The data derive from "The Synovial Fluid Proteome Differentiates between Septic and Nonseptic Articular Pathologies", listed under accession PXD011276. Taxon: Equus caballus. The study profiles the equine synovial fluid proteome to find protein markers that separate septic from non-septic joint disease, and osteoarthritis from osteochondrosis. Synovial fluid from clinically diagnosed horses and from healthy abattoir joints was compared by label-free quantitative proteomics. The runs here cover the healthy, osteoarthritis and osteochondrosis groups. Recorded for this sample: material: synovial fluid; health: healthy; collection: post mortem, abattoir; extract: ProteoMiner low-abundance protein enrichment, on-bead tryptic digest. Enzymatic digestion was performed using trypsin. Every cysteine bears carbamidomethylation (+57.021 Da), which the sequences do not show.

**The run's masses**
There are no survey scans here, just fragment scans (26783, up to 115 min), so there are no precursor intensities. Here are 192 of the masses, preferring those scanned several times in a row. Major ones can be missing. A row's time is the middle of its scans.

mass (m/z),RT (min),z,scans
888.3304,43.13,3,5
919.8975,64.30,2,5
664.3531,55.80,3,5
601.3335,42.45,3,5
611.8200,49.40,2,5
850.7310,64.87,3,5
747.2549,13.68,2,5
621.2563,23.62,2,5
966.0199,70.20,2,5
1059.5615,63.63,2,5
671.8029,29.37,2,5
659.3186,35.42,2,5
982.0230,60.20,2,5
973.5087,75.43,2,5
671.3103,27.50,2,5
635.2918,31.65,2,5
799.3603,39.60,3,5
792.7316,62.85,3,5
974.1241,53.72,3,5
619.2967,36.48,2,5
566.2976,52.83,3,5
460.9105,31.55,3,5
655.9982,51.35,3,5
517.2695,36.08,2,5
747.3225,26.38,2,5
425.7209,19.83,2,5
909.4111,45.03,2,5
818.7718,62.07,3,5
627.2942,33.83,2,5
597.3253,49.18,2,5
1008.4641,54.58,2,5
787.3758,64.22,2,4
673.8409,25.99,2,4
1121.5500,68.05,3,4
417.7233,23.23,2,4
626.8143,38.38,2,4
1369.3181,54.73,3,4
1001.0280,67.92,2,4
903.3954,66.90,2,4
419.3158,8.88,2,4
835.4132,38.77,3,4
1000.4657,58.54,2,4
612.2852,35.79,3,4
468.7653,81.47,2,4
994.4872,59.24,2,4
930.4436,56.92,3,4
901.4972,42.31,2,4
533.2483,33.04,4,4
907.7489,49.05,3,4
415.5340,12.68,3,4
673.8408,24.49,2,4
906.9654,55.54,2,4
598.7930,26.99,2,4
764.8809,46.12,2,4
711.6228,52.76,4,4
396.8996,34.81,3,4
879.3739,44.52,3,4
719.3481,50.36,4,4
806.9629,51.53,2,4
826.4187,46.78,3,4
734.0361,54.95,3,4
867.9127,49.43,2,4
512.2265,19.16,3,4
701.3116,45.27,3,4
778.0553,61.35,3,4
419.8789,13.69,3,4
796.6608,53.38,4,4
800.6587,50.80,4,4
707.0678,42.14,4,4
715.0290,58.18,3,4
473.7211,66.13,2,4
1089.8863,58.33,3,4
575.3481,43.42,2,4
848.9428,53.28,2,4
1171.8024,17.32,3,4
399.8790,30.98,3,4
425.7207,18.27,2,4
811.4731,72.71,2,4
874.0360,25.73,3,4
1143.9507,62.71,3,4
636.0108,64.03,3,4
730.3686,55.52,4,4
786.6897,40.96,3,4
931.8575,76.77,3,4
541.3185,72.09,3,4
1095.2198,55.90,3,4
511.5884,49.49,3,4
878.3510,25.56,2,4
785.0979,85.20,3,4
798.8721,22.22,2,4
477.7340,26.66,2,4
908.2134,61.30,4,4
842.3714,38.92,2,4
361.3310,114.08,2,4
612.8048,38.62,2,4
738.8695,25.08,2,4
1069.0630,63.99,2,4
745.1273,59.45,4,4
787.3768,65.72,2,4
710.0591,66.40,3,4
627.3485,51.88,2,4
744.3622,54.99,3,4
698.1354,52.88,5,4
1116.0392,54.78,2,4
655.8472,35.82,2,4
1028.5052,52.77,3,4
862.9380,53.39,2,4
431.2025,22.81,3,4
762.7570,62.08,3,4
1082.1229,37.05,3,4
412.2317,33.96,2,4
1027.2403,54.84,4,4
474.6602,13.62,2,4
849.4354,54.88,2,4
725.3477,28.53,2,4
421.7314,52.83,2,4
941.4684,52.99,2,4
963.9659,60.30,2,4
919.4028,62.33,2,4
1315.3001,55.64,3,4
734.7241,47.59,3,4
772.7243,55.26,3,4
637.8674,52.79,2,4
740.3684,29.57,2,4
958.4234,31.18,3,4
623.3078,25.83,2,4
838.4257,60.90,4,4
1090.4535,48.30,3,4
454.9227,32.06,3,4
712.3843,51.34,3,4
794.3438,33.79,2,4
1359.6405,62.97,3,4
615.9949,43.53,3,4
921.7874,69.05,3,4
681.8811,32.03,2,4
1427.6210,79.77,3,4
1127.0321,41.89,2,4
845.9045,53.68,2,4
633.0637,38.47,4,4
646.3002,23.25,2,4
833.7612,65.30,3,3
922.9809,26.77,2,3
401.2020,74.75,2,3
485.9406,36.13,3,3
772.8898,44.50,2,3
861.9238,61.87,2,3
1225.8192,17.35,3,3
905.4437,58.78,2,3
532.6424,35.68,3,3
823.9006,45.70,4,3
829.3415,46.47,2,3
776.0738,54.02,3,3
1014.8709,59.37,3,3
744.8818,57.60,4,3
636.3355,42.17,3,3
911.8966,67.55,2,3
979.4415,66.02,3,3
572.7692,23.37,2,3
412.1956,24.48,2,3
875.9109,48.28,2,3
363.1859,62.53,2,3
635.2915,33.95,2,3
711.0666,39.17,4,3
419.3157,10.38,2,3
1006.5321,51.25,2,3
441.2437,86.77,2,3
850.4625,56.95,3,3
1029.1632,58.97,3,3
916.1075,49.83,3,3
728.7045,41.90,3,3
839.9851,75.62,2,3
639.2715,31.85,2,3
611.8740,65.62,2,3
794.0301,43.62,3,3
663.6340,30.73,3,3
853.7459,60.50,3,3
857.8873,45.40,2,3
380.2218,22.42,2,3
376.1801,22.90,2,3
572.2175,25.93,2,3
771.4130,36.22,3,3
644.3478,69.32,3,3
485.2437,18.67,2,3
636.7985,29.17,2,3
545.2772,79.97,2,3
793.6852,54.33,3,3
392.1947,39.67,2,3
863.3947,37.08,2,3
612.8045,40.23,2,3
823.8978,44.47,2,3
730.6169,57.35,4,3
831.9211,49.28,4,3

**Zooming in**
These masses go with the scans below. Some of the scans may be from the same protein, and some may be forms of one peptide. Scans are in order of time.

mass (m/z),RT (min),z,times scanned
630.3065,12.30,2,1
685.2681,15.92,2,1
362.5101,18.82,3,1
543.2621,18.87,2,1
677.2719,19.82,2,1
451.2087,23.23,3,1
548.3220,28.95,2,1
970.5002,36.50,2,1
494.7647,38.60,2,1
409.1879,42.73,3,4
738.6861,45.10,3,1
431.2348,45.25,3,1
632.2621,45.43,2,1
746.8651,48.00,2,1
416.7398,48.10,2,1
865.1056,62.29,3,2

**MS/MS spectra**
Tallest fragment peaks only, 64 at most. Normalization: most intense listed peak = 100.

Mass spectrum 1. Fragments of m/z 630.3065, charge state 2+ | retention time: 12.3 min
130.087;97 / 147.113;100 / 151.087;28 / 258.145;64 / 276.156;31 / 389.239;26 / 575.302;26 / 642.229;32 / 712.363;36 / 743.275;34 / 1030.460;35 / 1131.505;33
Top hit: KTSCAHADLEK
Estimated confidence: 99%
Close rivals: none found
From: Complement C5 (C5, A0A9L0RMF3)
Fragment ions: 130.09 -> y1-NH3; 147.11 -> y1; 258.15 -> y2-H2O; 276.16 -> y2; 389.24 -> y3; 575.30 -> y5; 712.36 -> y6; 1030.46 -> y9; 1131.51 -> y10

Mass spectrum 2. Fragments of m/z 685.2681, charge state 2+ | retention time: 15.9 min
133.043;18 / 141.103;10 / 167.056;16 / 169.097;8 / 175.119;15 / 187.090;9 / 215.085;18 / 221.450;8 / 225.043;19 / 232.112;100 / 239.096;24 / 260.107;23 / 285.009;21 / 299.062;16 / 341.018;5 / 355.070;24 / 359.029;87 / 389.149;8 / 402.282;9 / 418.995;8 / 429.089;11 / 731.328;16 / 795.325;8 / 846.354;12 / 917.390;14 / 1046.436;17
Top hit: CVEADCGQM[+15.9949]QR
Estimated confidence: 90%
Close rivals: none found
From: Complement C5 (C5, A0A9L0RMF3)
Fragment ions: 133.04 -> a1; 175.12 -> y1; 232.11 -> a2; 260.11 -> b2; 389.15 -> b3; 731.33 -> y6-CH4SO; 795.33 -> y6; 846.35 -> y7-CH4SO; 917.39 -> y8-CH4SO; 1046.44 -> y9-CH4SO

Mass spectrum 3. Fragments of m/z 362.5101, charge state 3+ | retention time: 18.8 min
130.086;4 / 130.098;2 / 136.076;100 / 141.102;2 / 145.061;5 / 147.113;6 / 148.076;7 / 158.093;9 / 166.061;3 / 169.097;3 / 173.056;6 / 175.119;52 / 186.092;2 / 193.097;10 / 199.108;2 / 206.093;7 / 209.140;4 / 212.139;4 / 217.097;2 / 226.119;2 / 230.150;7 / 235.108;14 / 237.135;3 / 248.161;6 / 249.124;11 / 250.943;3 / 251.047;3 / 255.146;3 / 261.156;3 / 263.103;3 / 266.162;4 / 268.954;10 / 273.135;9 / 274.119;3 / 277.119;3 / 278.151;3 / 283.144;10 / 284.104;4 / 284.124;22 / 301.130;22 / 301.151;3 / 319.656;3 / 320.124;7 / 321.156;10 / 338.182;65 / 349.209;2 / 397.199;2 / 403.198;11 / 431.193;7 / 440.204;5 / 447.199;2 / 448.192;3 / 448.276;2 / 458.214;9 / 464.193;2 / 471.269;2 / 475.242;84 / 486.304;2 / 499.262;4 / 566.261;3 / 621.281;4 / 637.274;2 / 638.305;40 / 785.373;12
Top hit: KGDFYHYR
Estimated confidence: 99%
Close rivals: none found
From: Complement C5 (C5, A0A9L0RMF3)
Fragment ions: 136.08 -> immonium Y; 145.06 -> GD-CO internal; 158.09 -> y1-NH3; 169.10 -> b2-NH3; 173.06 -> GD internal; 175.12 -> y1; 235.11 -> DF-CO internal; 263.10 -> DF internal; 273.14 -> YH-CO internal; 284.12 -> b3-NH3; 301.13 -> YH internal; 301.15 -> b3; 319.66 -> y4(2+); 320.12 -> GDF internal; 321.16 -> y2-NH3; 338.18 -> y2; 431.19 -> b4-NH3; 447.20 -> b7-H2O(2+); 458.21 -> y3-NH3; 464.19 -> YHY internal; 475.24 -> y3; 621.28 -> y4-NH3; 638.31 -> y4; 785.37 -> y5

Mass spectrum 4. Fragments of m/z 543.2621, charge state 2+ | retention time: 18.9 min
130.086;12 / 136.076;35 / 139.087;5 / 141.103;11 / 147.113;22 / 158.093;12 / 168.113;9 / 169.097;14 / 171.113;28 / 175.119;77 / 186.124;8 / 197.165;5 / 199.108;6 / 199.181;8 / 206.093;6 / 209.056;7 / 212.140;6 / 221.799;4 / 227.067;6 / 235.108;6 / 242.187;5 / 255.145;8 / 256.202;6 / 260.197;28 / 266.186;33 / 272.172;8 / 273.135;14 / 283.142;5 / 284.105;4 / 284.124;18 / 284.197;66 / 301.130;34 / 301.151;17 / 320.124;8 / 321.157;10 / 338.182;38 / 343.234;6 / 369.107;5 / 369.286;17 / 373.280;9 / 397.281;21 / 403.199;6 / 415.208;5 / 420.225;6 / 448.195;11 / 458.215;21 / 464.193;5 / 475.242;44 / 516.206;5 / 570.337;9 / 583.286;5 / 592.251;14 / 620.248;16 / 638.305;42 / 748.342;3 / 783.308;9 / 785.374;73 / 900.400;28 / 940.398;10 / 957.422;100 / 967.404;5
Same neutral mass as scan 3, at another charge and at about the same time. Recurring here: that scan's b3, y1, y2, y3, y4 and y5.
Top hit: KGDFYHYR
Estimated confidence: 99%
Close rivals: none found
From: Complement C5 (C5, A0A9L0RMF3)
Fragment ions: 136.08 -> immonium Y; 158.09 -> y1-NH3; 168.11 -> b2-H2O; 169.10 -> b2-NH3; 175.12 -> y1; 186.12 -> b2; 273.14 -> YH-CO internal; 283.14 -> b3-H2O; 284.12 -> b3-NH3; 301.13 -> YH internal; 301.15 -> b3; 320.12 -> GDF internal; 321.16 -> y2-NH3; 338.18 -> y2; 448.20 -> FYH internal; 458.22 -> y3-NH3; 464.19 -> YHY internal; 475.24 -> y3; 638.31 -> y4; 748.34 -> b6; 785.37 -> y5; 900.40 -> y6; 940.40 -> y7-NH3; 957.42 -> y7

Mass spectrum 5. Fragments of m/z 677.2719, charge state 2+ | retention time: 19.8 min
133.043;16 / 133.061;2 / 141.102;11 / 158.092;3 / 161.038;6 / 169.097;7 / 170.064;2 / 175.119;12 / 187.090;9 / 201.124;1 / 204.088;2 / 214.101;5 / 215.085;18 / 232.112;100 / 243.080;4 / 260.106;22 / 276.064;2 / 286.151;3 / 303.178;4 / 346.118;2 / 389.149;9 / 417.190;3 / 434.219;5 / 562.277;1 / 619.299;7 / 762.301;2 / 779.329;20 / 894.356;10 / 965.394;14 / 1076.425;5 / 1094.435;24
Compared with scan 2, this peptide measures about 15.99 Da lighter. The peaks in common include scan 2's b2, b3 and y1. Shifted by that mass: that scan's y6 to 779.33.
Top hit: CVEADCGQMQR
Estimated confidence: 99%
Close rivals: none found
From: Complement C5 (C5, A0A9L0RMF3)
Fragment ions: 133.04 -> a1; 158.09 -> y1-NH3; 175.12 -> y1; 232.11 -> a2; 260.11 -> b2; 276.06 -> DC internal; 286.15 -> y2-NH3; 303.18 -> y2; 346.12 -> CGQ internal; 389.15 -> b3; 417.19 -> y3-NH3; 434.22 -> y3; 562.28 -> y4; 619.30 -> y5; 762.30 -> y6-NH3; 779.33 -> y6; 894.36 -> y7; 965.39 -> y8; 1076.43 -> y9-H2O; 1094.44 -> y9

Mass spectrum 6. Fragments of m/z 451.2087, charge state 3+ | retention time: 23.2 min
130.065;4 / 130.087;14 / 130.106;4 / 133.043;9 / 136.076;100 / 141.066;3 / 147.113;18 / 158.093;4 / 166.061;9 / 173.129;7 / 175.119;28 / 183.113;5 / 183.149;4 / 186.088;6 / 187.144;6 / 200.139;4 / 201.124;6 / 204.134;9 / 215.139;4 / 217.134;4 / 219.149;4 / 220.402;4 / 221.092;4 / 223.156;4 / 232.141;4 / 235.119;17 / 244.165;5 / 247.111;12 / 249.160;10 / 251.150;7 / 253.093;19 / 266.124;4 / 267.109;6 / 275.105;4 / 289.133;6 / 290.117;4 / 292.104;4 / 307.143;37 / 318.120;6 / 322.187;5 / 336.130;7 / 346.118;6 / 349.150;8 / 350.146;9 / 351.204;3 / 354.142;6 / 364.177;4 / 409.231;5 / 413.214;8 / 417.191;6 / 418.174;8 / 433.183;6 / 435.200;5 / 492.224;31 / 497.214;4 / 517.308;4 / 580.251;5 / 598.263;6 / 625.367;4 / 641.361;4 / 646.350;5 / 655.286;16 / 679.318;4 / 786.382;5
Top hit: FPHDTVYGQCK
Estimated confidence: 99%
Close rivals: none found
From: Fetuin B (FETUB, F6RRV1)
Fragment ions: 130.09 -> y1-NH3; 133.04 -> immonium C(cam); 136.08 -> immonium Y; 147.11 -> y1; 158.09 -> GQ-CO internal; 173.13 -> TV-CO internal; 183.11 -> TV-H2O internal; 186.09 -> GQ internal; 201.12 -> TV internal; 217.13 -> a2; 221.09 -> YG internal; 235.12 -> PH internal; 253.09 -> HD internal; 289.13 -> y2-H2O; 290.12 -> y2-NH3; 307.14 -> y2; 336.13 -> HDT-H2O internal; 346.12 -> GQC internal; 349.15 -> YGQ internal; 350.15 -> PHD internal; 354.14 -> HDT internal; 364.18 -> b3-H2O; 417.19 -> y3-H2O; 418.17 -> y3-NH3; 435.20 -> y3; 492.22 -> y4; 497.21 -> b4; 580.25 -> b5-H2O; 598.26 -> b5; 655.29 -> y5; 679.32 -> b6-H2O

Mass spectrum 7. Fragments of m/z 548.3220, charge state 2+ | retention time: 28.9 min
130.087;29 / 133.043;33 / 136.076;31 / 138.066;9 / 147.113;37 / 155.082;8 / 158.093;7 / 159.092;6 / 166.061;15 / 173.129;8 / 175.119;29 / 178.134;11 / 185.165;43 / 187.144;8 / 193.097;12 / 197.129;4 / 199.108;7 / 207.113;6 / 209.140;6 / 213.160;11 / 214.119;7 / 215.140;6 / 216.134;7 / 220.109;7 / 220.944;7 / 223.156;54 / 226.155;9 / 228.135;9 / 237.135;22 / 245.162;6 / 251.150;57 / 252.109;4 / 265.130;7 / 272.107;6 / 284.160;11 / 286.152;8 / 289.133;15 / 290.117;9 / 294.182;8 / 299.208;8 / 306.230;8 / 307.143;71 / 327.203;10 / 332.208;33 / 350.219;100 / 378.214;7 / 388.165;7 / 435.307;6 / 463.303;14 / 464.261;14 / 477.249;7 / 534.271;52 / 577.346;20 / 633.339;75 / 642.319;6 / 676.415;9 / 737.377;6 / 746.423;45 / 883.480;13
Top hit: IVHLVGGLCK
Estimated confidence: 99%
Close rivals: none found
From: Serpin family A member 3 (SERPINA3, F6ZLR1)
Fragment ions: 130.09 -> y1-NH3; 133.04 -> immonium C(cam); 147.11 -> y1; 185.17 -> a2; 209.14 -> VH-CO internal; 213.16 -> b2; 214.12 -> VGG internal; 223.16 -> HL-CO internal; 228.14 -> GGL internal; 237.14 -> VH internal; 251.15 -> HL internal; 289.13 -> y2-H2O; 290.12 -> y2-NH3; 307.14 -> y2; 327.20 -> LVGG internal; 332.21 -> b3-H2O; 350.22 -> b3; 388.17 -> GGLC internal; 435.31 -> a4; 463.30 -> b4; 477.25 -> y4; 534.27 -> y5; 633.34 -> y6; 676.42 -> b7; 746.42 -> y7; 883.48 -> y8

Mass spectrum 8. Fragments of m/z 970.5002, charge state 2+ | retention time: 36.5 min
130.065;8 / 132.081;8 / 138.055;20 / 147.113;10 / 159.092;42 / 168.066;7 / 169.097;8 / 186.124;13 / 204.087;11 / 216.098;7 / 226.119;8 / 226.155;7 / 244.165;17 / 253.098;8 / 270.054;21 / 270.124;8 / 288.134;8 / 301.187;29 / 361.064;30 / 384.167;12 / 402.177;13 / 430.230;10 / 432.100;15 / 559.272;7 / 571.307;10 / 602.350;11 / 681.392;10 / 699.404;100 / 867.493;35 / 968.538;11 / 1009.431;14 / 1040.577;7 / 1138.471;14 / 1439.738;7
Top hit: WTNVGTGNAATPAPPSTGLK
Estimated confidence: 90%
Close rivals: none found
From: Amyloid beta A4 precursor protein-binding family B member 1-interacting protein (APBB1IP, F6WE40)
Fragment ions: 147.11 -> y1; 159.09 -> immonium W; 169.10 -> PA internal; 216.10 -> TN internal; 270.12 -> b2-H2O; 288.13 -> b2; 384.17 -> b3-H2O; 402.18 -> b3; 602.35 -> y6; 681.39 -> y7-H2O; 699.40 -> y7; 867.49 -> y9; 968.54 -> y10; 1439.74 -> y16

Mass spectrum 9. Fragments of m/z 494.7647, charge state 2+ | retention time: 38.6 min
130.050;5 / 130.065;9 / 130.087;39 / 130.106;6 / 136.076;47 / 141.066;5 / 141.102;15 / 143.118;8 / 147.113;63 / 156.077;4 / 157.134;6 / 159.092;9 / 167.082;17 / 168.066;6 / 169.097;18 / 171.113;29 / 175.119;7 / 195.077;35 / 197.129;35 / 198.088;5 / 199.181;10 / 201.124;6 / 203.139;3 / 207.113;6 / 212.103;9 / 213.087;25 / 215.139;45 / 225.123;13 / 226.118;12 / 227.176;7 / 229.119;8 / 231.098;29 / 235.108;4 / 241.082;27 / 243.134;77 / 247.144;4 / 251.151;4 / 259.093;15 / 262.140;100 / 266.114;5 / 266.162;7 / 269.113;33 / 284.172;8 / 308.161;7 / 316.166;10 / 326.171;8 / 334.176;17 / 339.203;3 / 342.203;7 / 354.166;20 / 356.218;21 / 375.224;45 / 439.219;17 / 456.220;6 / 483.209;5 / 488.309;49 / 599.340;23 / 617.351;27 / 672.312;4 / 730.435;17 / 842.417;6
Top hit: EELELLDK
Estimated confidence: 99%
Close rivals: none found
From: Serpin family A member 3 (SERPINA3, F6ZLR1)
Fragment ions: 130.09 -> y1-NH3; 147.11 -> y1; 199.18 -> LL-CO internal; 201.12 -> LD-CO internal; 215.14 -> EL-CO internal; 225.12 -> EL-H2O internal; 227.18 -> LL internal; 229.12 -> LD internal; 231.10 -> a2; 241.08 -> b2-H2O; 243.13 -> EL internal; 259.09 -> b2; 262.14 -> y2; 342.20 -> LLD internal; 354.17 -> b3-H2O; 356.22 -> LEL internal; 375.22 -> y3; 483.21 -> b4-H2O; 488.31 -> y4; 599.34 -> y5-H2O; 617.35 -> y5; 730.44 -> y6; 842.42 -> b7

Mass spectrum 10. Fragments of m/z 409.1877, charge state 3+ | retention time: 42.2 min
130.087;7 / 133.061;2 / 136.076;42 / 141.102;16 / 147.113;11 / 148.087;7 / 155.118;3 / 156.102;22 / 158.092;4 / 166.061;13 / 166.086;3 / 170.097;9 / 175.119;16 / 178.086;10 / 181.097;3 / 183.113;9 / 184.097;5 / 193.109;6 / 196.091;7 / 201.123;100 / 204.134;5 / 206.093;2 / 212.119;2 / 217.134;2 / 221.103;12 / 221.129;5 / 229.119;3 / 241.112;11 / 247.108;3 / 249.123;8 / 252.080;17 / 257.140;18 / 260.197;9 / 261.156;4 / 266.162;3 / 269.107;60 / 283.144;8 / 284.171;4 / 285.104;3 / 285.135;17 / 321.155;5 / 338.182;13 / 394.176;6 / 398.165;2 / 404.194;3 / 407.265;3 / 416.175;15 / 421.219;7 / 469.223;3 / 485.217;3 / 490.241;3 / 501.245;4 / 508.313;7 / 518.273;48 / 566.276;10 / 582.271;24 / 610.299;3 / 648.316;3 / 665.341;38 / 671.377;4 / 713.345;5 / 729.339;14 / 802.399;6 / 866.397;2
Top hit: unknown

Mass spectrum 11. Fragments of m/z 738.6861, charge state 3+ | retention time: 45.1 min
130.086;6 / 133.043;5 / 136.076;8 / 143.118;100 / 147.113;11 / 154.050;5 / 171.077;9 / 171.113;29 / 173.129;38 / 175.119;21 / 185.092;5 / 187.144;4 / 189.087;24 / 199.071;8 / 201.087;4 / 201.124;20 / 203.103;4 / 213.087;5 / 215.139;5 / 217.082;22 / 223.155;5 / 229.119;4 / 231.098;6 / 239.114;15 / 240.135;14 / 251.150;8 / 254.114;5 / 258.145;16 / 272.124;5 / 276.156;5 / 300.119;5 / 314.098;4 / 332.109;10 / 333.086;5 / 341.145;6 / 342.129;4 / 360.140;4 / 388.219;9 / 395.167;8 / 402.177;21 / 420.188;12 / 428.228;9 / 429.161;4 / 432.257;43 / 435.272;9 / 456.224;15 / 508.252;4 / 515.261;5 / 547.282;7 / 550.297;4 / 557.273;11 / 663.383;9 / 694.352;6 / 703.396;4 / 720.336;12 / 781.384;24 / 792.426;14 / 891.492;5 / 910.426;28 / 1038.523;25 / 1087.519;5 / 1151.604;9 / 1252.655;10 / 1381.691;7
Top hit: GLSEDTTEETLKESFDGSIR
Estimated confidence: 99%
Close rivals: none found
From: Nucleolin (NCL, F6X3K0)
Fragment ions: 143.12 -> a2; 171.11 -> b2; 173.13 -> LS-CO internal; 175.12 -> y1; 185.09 -> TT-H2O internal; 187.14 -> TL-CO internal; 189.09 -> SE-CO internal; 199.07 -> SE-H2O internal; 201.12 -> LS internal; 203.10 -> TT internal; 213.09 -> TE-H2O internal; 215.14 -> TL internal; 217.08 -> SE internal; 231.10 -> TE internal; 240.14 -> b3-H2O; 258.15 -> b3; 314.10 -> SED-H2O internal; 332.11 -> SED internal; 342.13 -> TEE-H2O internal; 360.14 -> TEE internal; 432.26 -> y4; 547.28 -> y5; 694.35 -> y6; 781.38 -> y7; 910.43 -> y8; 1038.52 -> y9; 1151.60 -> y10; 1252.66 -> y11; 1381.69 -> y12

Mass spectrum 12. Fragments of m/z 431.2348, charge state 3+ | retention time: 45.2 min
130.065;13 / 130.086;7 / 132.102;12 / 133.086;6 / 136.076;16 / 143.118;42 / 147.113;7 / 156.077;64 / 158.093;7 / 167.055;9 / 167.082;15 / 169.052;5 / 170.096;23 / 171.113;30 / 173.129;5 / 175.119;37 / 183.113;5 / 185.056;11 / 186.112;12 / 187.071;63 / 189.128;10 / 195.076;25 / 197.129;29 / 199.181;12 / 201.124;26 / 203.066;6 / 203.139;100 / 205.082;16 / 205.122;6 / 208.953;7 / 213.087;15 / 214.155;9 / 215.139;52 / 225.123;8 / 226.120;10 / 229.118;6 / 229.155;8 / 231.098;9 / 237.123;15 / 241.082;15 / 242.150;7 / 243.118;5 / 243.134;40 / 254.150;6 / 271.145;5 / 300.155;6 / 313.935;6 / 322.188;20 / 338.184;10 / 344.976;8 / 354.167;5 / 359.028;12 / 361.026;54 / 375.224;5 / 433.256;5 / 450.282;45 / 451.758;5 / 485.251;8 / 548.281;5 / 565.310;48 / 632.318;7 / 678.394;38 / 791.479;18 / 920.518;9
Against scan 9, this peptide measures about 303.17 Da heavier. Moved by the same mass: scan 9's y1 to 450.28 (y3 here), y2 to 565.31 (y4 here), y3 to 678.39 (y5 here), y4 to 791.48 (y6 here), y5 to 920.52 (y7 here).
Top hit: EELELLDKFR
Estimated confidence: 99%
Close rivals: none found
From: Serpin family A member 3 (SERPINA3, F6ZLR1)
Fragment ions: 158.09 -> y1-NH3; 175.12 -> y1; 231.10 -> a2; 241.08 -> b2-H2O; 322.19 -> y2; 354.17 -> b3-H2O; 433.26 -> y3-NH3; 450.28 -> y3; 451.76 -> y7-H2O(2+); 548.28 -> y4-NH3; 565.31 -> y4; 678.39 -> y5; 791.48 -> y6; 920.52 -> y7

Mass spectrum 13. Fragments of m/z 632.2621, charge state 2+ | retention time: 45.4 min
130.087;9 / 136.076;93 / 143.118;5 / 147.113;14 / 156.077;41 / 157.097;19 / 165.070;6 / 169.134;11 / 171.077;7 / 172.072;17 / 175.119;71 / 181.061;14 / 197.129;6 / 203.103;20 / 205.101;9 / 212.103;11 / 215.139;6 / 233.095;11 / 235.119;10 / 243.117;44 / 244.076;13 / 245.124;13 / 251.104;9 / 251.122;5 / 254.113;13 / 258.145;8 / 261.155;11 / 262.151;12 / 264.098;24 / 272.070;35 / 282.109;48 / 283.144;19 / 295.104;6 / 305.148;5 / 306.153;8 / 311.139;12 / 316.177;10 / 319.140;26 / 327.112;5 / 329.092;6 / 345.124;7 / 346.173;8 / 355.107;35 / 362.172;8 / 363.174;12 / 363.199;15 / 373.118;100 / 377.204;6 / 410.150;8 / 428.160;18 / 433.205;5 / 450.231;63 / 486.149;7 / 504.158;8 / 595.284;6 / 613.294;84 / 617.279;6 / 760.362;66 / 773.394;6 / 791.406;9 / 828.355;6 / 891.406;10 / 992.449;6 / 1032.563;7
Top hit: [-17.0265]-QCTMFYSTSR
Estimated confidence: 99%
Close rivals: none found
From: Complement C5 (C5, A0A9L0RMF3)
Fragment ions: 136.08 -> immonium Y; 175.12 -> y1; 205.10 -> TM-CO internal; 233.10 -> TM internal; 244.08 -> a2; 245.12 -> y2-NH3; 251.10 -> YS internal; 262.15 -> y2; 272.07 -> b2; 283.14 -> FY-CO internal; 311.14 -> FY internal; 345.12 -> a3; 346.17 -> y3-NH3; 355.11 -> b3-H2O; 363.20 -> y3; 373.12 -> b3; 433.21 -> y4-NH3; 450.23 -> y4; 486.15 -> b4-H2O; 504.16 -> b4; 595.28 -> y5-H2O; 613.29 -> y5; 760.36 -> y6; 891.41 -> y7; 992.45 -> y8

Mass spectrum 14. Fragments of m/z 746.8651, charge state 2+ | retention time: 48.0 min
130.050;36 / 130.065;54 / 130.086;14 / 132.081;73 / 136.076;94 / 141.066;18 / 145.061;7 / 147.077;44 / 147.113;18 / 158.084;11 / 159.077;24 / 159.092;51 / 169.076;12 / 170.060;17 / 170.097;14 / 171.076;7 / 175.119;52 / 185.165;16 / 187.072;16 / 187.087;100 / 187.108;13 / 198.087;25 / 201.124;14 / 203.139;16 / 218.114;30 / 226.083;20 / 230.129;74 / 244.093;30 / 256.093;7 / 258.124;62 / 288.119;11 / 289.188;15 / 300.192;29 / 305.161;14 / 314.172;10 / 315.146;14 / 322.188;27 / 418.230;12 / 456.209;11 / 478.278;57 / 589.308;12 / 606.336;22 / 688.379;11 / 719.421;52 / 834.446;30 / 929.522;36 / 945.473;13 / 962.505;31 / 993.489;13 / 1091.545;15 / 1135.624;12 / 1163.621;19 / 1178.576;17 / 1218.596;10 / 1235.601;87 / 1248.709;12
Top hit: AWGSEQDLQGVFR
Estimated confidence: 98%
Close rivals: none found
From: Calmodulin like 5 (CALML5, A0A9L0RU14)
Fragment ions: 145.06 -> GS internal; 159.09 -> immonium W; 175.12 -> y1; 230.13 -> a2; 244.09 -> QD internal; 258.12 -> b2; 305.16 -> y2-NH3; 315.15 -> b3; 322.19 -> y2; 478.28 -> y4; 589.31 -> y5-NH3; 606.34 -> y5; 719.42 -> y6; 834.45 -> y7; 945.47 -> y8-NH3; 962.51 -> y8; 1091.55 -> y9; 1178.58 -> y10; 1235.60 -> y11

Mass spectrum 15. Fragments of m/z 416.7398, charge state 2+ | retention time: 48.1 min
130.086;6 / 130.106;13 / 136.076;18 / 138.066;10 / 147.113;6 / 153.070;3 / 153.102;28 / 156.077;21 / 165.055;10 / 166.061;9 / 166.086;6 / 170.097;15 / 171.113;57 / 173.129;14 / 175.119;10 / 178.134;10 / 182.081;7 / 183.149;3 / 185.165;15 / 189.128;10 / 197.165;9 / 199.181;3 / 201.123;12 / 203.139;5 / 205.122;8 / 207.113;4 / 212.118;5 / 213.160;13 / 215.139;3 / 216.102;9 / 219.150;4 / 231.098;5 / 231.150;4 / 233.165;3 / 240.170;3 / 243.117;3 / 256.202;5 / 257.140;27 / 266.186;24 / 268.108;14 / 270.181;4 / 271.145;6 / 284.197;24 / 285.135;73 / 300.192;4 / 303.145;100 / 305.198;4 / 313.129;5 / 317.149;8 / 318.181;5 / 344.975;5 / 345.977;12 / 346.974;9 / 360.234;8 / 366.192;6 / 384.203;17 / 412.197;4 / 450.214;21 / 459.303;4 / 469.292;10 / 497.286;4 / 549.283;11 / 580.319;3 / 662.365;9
Top hit: unassigned

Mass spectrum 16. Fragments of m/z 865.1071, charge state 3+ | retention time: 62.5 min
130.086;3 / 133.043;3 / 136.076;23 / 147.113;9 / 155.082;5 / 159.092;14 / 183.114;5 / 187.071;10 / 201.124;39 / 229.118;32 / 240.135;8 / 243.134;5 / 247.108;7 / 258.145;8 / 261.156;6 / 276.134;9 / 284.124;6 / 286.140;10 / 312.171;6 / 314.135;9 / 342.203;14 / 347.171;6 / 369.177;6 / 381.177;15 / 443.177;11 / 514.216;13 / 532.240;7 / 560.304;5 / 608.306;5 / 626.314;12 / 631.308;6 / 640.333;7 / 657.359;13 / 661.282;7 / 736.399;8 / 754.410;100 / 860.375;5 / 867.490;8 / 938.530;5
Top hit: EGVYTVFAPTDEAFQALPPGELNK
Estimated confidence: 90%
Close rivals: none found
From: Transforming growth factor-beta-induced protein ig-h3 (TGFBI, F6UMQ4)
Fragment ions: 130.09 -> y1-NH3; 136.08 -> immonium Y; 147.11 -> y1; 155.08 -> PG internal; 183.11 -> TV-H2O internal; 187.07 -> b2; 201.12 -> TV internal; 243.13 -> EL internal; 258.15 -> a3; 261.16 -> y2; 276.13 -> FQ internal; 284.12 -> PGE internal; 286.14 -> b3; 314.14 -> PTD internal; 347.17 -> AFQ internal; 381.18 -> PPGE internal; 443.18 -> PTDE internal; 514.22 -> PTDEA internal; 532.24 -> b5-H2O; 560.30 -> y5; 608.31 -> PPGELN internal; 631.31 -> b6-H2O; 640.33 -> y6-NH3; 657.36 -> y6; 661.28 -> PTDEAF internal; 736.40 -> y7-H2O; 754.41 -> y7; 867.49 -> y8; 938.53 -> y9

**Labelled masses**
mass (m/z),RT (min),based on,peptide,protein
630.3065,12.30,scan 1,KTSCAHADLEK,Complement C5 (A0A9L0RMF3)
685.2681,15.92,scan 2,CVEADCGQM[+15.9949]QR,Complement C5 (A0A9L0RMF3)
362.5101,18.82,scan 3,KGDFYHYR,Complement C5 (A0A9L0RMF3)
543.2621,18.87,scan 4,KGDFYHYR,Complement C5 (A0A9L0RMF3)
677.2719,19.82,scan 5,CVEADCGQMQR,Complement C5 (A0A9L0RMF3)
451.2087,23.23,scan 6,FPHDTVYGQCK,FETUB
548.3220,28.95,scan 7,IVHLVGGLCK,SERPINA3
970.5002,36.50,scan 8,WTNVGTGNAATPAPPSTGLK,APBB1IP
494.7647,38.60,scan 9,EELELLDK,SERPINA3
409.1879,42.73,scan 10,unassigned,-
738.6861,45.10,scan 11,GLSEDTTEETLKESFDGSIR,NCL
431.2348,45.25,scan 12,EELELLDKFR,SERPINA3
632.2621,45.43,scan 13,[-17.0265]-QCTMFYSTSR,Complement C5 (A0A9L0RMF3)
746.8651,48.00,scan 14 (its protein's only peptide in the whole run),AWGSEQDLQGVFR,CALML5 (rests on one peptide)
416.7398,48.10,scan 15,unassigned,-
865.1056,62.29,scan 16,EGVYTVFAPTDEAFQALPPGELNK,TGFBI

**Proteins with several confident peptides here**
- Scans 1, 2, 3, 4, 5 and 13: 4 peptides of Complement C5 (C5, A0A9L0RMF3). These scans cover residues 1320-1327, 1504-1513, 1527-1537 and 1603-1613 of its 1679 residues.
- Scans 7, 9 and 12: 3 peptides of Serpin family A member 3 (SERPINA3, F6ZLR1). These scans cover residues 195-204 and 242-251 of its 474 residues.